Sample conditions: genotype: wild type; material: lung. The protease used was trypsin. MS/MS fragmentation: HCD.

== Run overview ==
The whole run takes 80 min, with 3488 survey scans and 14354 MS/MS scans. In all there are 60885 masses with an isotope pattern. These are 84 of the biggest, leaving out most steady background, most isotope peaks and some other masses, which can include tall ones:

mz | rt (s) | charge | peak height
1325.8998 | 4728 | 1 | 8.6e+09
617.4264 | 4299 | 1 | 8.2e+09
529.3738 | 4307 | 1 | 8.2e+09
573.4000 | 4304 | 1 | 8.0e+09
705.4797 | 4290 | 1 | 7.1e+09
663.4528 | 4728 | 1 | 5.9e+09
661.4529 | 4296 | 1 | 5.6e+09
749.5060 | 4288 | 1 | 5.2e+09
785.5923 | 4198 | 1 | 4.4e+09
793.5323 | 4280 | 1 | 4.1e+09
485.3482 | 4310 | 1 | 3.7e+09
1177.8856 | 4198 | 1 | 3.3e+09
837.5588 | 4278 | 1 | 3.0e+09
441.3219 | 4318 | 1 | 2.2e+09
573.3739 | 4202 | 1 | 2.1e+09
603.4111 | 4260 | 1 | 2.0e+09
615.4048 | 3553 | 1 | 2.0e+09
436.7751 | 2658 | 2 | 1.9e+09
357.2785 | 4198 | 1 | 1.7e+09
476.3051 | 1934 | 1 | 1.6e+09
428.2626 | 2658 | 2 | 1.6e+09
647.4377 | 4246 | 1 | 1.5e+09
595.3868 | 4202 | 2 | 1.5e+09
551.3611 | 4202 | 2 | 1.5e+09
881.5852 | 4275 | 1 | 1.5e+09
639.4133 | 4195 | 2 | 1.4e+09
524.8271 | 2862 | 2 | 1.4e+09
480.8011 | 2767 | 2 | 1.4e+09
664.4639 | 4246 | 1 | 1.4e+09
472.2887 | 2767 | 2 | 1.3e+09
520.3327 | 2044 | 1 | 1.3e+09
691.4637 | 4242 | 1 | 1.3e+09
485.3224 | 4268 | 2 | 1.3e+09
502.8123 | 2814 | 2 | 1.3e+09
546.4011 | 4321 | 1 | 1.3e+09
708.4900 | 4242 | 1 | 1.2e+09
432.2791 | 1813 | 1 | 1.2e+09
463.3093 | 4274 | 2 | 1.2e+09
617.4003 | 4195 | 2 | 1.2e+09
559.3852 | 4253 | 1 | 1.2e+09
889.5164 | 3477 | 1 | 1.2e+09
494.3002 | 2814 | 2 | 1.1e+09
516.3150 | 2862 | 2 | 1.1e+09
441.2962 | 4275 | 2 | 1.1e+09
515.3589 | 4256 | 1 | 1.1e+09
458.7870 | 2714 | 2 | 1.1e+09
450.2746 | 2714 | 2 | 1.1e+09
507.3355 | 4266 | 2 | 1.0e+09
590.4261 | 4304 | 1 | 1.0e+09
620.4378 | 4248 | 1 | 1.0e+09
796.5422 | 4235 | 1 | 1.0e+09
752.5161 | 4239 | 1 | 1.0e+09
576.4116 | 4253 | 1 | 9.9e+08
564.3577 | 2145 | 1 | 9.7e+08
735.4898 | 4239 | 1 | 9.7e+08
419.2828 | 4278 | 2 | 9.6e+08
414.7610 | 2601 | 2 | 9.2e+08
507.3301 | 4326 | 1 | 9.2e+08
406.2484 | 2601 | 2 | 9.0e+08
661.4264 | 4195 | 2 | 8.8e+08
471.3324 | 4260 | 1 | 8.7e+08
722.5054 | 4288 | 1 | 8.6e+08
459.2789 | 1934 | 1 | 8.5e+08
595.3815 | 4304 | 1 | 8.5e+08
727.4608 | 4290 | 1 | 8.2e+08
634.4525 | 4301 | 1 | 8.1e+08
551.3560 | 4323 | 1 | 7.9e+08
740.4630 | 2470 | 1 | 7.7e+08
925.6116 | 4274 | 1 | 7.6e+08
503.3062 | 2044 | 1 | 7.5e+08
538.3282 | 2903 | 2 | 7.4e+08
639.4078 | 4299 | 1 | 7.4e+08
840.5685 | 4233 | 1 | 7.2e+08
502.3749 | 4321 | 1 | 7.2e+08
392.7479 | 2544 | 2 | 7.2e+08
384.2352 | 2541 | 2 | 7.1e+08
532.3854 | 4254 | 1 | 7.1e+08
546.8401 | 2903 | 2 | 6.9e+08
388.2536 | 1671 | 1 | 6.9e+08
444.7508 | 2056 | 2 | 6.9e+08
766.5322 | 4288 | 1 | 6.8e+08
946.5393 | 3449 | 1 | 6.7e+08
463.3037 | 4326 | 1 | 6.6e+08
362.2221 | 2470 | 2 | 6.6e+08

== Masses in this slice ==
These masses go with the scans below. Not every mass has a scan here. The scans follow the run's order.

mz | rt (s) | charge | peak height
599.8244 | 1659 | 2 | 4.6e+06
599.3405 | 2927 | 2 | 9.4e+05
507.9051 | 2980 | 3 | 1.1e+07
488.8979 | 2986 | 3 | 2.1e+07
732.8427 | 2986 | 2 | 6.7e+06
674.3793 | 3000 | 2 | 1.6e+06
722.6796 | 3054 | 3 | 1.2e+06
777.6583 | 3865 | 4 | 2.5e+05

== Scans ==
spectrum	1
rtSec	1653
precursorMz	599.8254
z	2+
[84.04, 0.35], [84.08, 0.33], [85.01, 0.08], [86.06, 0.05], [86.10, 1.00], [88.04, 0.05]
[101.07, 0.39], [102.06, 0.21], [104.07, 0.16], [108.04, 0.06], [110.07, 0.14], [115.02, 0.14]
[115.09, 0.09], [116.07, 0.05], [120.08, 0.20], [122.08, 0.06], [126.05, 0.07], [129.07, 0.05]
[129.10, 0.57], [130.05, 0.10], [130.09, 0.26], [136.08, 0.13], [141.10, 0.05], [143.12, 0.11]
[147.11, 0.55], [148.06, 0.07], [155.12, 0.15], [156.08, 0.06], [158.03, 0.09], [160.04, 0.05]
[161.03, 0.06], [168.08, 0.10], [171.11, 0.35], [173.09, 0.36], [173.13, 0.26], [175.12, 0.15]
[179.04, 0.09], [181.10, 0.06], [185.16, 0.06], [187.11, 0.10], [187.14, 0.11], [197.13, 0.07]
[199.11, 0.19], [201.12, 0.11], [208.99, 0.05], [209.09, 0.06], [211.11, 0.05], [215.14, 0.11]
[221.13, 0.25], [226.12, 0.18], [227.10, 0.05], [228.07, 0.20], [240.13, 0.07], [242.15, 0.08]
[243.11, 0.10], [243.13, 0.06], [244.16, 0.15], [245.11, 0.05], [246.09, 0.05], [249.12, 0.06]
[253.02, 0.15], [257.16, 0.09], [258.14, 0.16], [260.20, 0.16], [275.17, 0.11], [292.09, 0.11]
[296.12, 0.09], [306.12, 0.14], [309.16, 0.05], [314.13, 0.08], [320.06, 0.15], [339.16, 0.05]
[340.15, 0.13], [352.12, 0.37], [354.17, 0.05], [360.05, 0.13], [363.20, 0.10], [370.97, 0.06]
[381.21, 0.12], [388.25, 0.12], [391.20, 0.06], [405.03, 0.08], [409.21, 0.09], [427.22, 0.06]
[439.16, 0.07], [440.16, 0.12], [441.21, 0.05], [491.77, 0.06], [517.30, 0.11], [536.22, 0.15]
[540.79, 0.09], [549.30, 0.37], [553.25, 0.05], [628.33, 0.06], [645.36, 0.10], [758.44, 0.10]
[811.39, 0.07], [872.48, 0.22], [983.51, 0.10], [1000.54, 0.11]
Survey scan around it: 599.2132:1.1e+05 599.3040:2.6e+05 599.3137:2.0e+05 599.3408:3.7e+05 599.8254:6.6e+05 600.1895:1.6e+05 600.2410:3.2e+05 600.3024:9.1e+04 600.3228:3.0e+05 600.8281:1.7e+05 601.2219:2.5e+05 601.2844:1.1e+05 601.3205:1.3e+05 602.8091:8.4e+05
Matched peaks: {"147.11": "y1", "275.17": "y2", "388.25": "y3", "517.30": "y4", "645.36": "y5", "758.44": "y6", "872.48": "y7", "1000.54": "y8", "549.30": "y9^2", "199.11": "b2", "441.21": "b4", "811.39": "b7", "129.10": "y1-18", "130.09": "y1-17", "257.16": "y2-18", "258.14": "y2-17", "628.33": "y5-17", "983.51": "y8-17", "491.77": "y8-18^2", "540.79": "y9-17^2", "181.10": "b2-18", "309.16": "b3-18", "171.11": "a2", "84.04": "imm(E-18)", "84.08": "imm(K-17)", "86.10": "imm(L/I)", "101.07": "imm(Q)", "102.06": "imm(E)"}
Peptide call: TPQNLQELQK, 99%

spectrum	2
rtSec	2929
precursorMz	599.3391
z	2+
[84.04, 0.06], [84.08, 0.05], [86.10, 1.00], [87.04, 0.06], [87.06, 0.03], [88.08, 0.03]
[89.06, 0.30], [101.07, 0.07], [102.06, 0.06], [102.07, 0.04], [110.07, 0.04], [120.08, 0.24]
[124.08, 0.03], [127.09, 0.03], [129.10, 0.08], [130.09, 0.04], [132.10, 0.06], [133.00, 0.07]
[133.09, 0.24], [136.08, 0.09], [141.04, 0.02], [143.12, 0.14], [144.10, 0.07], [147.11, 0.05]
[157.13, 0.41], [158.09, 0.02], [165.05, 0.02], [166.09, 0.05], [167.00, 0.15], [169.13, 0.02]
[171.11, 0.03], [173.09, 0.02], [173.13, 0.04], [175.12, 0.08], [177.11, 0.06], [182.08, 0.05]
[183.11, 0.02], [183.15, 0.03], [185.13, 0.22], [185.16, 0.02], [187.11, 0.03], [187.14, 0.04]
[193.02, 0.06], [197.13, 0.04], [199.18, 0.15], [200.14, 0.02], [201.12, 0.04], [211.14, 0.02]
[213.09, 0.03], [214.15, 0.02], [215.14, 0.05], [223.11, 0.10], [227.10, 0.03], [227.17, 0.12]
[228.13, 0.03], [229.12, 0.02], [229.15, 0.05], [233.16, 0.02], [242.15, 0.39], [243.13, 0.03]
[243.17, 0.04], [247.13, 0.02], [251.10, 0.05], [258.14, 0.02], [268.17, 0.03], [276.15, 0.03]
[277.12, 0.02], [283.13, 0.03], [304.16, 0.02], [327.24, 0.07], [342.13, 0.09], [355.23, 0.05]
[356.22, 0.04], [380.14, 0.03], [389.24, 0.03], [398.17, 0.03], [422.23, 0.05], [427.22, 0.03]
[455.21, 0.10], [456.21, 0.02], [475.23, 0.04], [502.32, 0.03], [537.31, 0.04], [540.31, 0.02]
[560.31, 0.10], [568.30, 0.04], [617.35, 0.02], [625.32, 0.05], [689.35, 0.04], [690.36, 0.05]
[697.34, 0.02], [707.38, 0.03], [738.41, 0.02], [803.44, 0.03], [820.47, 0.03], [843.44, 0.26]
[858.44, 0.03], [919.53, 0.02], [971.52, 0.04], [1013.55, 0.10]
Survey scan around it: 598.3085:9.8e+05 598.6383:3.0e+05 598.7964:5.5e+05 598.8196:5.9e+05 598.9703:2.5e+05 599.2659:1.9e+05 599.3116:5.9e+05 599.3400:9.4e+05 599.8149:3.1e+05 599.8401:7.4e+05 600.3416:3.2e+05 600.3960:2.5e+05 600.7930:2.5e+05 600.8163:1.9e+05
Matched peaks: {"147.11": "y1", "276.15": "y2", "389.24": "y3", "502.32": "y4", "617.35": "y5", "843.44": "y7", "422.23": "y7^2", "1013.55": "y9", "185.13": "b2", "242.15": "b3", "355.23": "b4", "129.10": "y1-18", "130.09": "y1-17", "258.14": "y2-18", "157.13": "a2", "214.15": "a3", "327.24": "a4", "268.17": "internal GLP", "342.13": "internal PED", "356.22": "internal LIQ(deam)", "455.21": "internal LPED", "568.30": "internal PEDLI", "697.34": "internal PEDLIQ(deam)", "84.04": "imm(E-18)", "84.08": "imm(K-17)", "86.10": "imm(L/I)", "102.06": "imm(E)"}
Peptide call: AIGLPEDLIQ(deam)K, 99%

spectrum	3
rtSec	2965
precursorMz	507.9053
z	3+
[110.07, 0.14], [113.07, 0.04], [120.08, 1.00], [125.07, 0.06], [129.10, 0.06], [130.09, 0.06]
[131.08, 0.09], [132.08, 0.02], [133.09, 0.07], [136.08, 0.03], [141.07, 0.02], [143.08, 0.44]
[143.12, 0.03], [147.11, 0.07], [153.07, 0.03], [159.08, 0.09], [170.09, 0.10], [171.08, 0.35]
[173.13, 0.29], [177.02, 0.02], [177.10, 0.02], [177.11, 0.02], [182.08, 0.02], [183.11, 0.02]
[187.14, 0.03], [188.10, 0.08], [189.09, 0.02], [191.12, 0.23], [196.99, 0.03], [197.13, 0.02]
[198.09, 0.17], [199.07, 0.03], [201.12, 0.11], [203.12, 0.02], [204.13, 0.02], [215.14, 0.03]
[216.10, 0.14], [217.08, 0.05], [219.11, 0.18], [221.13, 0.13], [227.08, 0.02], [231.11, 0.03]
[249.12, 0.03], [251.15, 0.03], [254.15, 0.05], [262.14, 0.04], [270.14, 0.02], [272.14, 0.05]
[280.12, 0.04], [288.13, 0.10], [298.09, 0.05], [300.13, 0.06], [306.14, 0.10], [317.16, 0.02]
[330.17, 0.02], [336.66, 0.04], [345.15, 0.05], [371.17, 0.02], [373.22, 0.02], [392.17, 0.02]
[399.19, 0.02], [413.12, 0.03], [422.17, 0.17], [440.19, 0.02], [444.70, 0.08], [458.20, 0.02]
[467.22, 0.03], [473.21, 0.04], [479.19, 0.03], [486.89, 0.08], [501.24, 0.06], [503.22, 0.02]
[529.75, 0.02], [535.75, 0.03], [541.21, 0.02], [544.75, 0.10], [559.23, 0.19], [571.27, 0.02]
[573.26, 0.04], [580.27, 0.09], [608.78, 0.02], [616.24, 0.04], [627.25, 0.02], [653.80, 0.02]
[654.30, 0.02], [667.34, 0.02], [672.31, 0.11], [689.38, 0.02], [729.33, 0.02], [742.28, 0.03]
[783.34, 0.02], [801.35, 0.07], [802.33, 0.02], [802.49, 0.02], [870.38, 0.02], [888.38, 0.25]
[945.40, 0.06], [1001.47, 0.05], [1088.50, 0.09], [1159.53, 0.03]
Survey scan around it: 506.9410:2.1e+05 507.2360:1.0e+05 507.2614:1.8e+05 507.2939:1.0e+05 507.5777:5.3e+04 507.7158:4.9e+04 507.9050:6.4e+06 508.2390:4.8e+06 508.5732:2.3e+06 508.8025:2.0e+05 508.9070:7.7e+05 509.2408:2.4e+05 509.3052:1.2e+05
Matched peaks: none
Peptide call: no peptide assigned

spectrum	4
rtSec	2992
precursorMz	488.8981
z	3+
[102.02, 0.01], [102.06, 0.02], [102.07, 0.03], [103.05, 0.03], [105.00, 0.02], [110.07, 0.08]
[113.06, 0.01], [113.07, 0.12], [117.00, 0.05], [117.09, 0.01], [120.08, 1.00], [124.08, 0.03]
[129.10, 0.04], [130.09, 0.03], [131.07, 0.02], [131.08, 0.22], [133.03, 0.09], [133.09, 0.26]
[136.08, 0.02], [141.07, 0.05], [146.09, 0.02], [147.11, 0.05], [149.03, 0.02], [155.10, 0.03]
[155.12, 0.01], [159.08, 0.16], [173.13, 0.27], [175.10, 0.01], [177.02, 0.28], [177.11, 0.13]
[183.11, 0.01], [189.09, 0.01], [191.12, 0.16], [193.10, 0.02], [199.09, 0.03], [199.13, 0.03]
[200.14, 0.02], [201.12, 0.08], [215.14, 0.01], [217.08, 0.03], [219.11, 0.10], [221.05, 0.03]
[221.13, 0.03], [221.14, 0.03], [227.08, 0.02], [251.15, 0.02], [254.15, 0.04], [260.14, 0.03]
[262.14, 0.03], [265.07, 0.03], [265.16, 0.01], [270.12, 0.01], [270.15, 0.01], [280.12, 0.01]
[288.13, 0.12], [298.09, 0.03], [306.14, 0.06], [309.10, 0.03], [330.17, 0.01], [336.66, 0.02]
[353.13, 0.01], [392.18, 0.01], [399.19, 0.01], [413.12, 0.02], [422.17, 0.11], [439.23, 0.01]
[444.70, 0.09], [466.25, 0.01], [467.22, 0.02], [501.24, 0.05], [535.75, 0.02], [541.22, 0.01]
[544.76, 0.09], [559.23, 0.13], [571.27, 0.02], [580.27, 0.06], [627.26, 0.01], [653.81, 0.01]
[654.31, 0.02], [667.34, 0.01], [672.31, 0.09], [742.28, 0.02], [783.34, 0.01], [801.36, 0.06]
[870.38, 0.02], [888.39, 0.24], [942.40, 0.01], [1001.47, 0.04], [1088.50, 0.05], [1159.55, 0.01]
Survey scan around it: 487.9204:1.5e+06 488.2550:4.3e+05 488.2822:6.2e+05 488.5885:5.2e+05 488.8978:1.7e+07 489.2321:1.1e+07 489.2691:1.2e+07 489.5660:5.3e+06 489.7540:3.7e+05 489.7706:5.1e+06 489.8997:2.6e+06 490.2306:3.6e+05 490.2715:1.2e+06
Matched peaks: {"147.11": "y1", "262.14": "y2", "422.17": "y3", "559.23": "y4", "280.12": "y4^2", "672.31": "y5", "336.66": "y5^2", "801.36": "y6", "888.39": "y7", "444.70": "y7^2", "1001.47": "y8", "501.24": "y8^2", "1088.50": "y9", "544.76": "y9^2", "1159.55": "y10", "580.27": "y10^2", "653.81": "y11^2", "159.08": "b2", "306.14": "b3", "129.10": "y1-18", "130.09": "y1-17", "541.22": "y4-18", "654.31": "y5-18", "783.34": "y6-18", "392.18": "y6-18^2", "870.38": "y7-18", "535.75": "y9-18^2", "571.27": "y10-18^2", "141.07": "b2-18", "288.13": "b3-18", "131.08": "a2", "173.13": "internal SL-28", "183.11": "internal SL-18", "189.09": "internal SE-28", "191.12": "internal FA-28", "201.12": "internal SL", "217.08": "internal SE", "219.11": "internal FA", "251.15": "internal LH", "298.09": "internal HC(cam)", "330.17": "internal LSE", "413.12": "internal HC(cam)D", "467.22": "internal SELH", "102.06": "imm(E)", "110.07": "imm(H)", "120.08": "imm(F)"}
Peptide call: GTFASLSELHC(cam)DK, 99%

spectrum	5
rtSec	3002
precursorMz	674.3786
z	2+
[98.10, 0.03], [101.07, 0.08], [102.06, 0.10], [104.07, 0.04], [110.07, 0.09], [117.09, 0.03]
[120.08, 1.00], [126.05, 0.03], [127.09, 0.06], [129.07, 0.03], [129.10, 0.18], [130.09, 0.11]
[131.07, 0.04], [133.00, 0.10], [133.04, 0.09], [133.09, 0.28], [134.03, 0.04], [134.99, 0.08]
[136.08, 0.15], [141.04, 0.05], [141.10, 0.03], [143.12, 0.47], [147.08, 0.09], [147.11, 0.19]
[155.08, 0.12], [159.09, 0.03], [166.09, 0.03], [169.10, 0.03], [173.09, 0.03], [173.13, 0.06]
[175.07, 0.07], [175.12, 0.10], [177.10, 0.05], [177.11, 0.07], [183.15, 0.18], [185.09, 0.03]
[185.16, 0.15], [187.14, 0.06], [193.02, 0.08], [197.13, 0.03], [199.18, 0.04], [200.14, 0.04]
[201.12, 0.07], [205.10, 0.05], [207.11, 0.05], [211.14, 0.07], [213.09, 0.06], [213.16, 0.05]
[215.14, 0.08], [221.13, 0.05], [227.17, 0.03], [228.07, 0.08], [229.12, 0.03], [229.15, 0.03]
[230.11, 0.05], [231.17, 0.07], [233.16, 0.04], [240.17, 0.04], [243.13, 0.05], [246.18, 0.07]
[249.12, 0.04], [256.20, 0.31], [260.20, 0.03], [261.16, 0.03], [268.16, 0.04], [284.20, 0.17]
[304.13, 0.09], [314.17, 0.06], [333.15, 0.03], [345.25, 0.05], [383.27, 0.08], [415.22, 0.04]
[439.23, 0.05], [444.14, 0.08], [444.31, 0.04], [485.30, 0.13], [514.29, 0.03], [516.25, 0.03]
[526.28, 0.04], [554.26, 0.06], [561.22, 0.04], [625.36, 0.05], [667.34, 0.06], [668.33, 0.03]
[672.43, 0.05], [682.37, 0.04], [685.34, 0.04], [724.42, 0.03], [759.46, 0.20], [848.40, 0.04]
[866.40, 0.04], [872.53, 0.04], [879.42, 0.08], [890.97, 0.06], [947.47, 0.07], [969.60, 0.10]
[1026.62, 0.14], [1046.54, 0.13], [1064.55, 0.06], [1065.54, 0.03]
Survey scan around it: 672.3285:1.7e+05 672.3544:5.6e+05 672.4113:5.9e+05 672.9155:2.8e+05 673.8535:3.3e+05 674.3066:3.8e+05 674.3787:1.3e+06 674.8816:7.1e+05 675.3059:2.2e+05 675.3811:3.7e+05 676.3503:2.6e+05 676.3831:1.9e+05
Matched peaks: {"147.11": "y1", "246.18": "y2", "345.25": "y3", "444.31": "y4", "672.43": "y6", "759.46": "y7", "969.60": "y9", "485.30": "y9^2", "1026.62": "y10", "175.07": "b2", "129.10": "y1-18", "130.09": "y1-17", "229.15": "y2-17", "304.13": "b3-18", "147.08": "a2", "268.16": "internal GPI", "415.22": "internal SEVV", "625.36": "internal PISEVV", "102.06": "imm(E)", "120.08": "imm(F)"}
Peptide call: SSFGPISEVVVVK, 99%

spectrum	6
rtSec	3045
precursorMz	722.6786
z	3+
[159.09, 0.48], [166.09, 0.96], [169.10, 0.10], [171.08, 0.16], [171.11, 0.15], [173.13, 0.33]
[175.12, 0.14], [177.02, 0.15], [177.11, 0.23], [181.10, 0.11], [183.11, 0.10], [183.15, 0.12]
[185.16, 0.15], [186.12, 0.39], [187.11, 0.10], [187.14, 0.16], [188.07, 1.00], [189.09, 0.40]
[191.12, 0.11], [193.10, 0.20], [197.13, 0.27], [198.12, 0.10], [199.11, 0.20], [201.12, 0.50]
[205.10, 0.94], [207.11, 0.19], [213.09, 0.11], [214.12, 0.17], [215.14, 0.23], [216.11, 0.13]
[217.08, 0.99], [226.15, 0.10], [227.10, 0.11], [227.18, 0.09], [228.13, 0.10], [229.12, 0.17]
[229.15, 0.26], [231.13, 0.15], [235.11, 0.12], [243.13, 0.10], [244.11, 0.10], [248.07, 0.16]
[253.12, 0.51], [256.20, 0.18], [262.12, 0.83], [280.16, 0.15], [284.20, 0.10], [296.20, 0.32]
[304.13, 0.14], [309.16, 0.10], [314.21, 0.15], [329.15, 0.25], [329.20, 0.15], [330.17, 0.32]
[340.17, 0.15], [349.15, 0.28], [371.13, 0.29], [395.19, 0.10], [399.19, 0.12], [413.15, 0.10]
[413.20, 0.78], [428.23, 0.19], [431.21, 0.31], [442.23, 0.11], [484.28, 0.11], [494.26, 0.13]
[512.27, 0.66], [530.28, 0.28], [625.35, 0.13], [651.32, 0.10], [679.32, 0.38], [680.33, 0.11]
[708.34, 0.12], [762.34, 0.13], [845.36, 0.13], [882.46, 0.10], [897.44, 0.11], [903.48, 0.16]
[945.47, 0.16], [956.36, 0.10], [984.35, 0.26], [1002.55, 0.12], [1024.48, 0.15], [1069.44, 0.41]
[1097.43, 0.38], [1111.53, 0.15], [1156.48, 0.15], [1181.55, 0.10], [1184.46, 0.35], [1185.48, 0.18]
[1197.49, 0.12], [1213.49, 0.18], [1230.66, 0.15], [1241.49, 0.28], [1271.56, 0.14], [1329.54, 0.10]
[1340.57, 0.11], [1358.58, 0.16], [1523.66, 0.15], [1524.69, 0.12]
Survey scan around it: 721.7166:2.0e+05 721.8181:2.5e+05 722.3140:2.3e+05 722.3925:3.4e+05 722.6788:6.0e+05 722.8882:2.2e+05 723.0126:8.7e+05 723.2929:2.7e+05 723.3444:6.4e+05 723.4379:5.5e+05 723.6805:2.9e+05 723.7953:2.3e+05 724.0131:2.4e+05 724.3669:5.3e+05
Matched peaks: {"166.09": "y1", "253.12": "y2", "413.15": "y3", "845.36": "y7", "1197.49": "y11", "1523.66": "y14", "762.34": "y14^2", "217.08": "b2", "330.17": "b3", "431.21": "b4", "530.28": "b5", "235.11": "y2-18", "413.20": "b4-18", "512.27": "b5-18", "625.35": "b6-18", "189.09": "a2", "296.20": "internal LTV-18", "314.21": "internal LTV"}
Peptide call: SELTVIPTQGGTHPTFSC(cam)SF, 99%

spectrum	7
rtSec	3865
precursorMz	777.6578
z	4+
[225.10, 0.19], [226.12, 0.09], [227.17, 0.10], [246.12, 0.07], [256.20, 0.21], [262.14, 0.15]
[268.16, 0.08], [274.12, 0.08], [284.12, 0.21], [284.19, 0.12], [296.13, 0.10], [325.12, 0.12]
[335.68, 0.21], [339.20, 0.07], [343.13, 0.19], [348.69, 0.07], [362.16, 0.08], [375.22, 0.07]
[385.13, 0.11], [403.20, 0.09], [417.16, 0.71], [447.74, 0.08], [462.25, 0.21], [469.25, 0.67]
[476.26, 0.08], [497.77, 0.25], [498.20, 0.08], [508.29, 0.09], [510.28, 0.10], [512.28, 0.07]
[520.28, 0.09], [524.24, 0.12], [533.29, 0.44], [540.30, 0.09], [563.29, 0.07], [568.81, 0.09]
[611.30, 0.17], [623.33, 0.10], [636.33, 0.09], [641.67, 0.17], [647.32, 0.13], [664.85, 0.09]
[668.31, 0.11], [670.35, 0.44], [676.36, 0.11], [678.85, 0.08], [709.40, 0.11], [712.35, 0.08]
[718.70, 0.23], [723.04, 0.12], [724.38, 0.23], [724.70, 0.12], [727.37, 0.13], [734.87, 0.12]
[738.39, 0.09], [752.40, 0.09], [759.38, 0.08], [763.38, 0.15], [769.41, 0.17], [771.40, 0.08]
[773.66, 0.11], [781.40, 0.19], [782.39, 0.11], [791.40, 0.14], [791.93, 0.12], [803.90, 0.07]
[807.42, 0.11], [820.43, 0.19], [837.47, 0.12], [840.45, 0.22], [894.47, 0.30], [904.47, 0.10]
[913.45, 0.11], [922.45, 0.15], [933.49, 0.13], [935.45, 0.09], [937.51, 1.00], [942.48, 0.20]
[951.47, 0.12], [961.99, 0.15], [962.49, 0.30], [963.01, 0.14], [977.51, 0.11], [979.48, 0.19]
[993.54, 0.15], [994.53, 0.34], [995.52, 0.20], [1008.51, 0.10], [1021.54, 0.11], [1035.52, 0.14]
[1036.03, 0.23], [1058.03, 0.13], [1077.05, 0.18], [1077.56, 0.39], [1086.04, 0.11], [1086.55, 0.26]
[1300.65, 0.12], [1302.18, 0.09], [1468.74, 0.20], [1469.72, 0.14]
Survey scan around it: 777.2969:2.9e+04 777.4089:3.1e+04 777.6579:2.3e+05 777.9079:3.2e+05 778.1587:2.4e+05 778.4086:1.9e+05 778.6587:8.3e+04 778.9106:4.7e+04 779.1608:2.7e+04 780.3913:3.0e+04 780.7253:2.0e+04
Matched peaks: {"262.14": "y2", "375.22": "y3", "462.25": "y4", "533.29": "y5", "670.35": "y6", "335.68": "y6^2", "769.41": "y7", "840.45": "y8", "937.51": "y9", "469.25": "y9^2", "1300.65": "y12", "1468.74": "y14", "734.87": "y14^2", "1058.03": "y20^2", "284.19": "b2", "508.29": "b4", "668.31": "b5", "781.40": "b6", "894.47": "b7", "447.74": "b7^2", "993.54": "b8", "820.43": "b14^2", "904.47": "b16^2", "961.99": "b17^2", "641.67": "b17^3", "1035.52": "b18^2", "1086.04": "b19^2", "724.38": "b19^3", "752.40": "y7-17", "1021.54": "y10-17", "763.38": "b6-18", "1077.05": "b19-18^2", "256.20": "a2", "225.10": "internal SH", "227.17": "internal LL", "246.12": "internal C(cam)L-28", "268.16": "internal PAV", "274.12": "internal C(cam)L", "284.12": "internal PAD", "296.13": "internal ASH", "362.16": "internal SHH", "385.13": "internal SHC(cam)", "476.26": "internal PAVHA", "563.29": "internal PAVHAS", "962.49": "b17^2 13C", "1036.03": "b18^2 13C", "1077.56": "b19-18^2 13C", "1086.55": "b19^2 13C"}
Peptide call: (cam)-LLSHC(cam)LLVTLASHHPADFTPAVHASLDK, 60%; alternatively LLSH(cam)C(cam)LLVTLASHHPADFTPAVHASLDK, 15%
Same sequence; the site is what is uncertain.

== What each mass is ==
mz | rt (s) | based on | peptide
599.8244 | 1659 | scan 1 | TPQNLQELQK
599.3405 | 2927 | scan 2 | AIGLPEDLIQ(deam)K
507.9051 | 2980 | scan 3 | not assigned
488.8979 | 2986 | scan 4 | GTFASLSELHC(cam)DK
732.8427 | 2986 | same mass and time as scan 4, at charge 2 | GTFASLSELHC(cam)DK
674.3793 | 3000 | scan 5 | SSFGPISEVVVVK
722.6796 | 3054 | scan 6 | SELTVIPTQGGTHPTFSC(cam)SF
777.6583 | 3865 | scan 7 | (cam)-LLSHC(cam)LLVTLASHHPADFTPAVHASLDK (uncertain)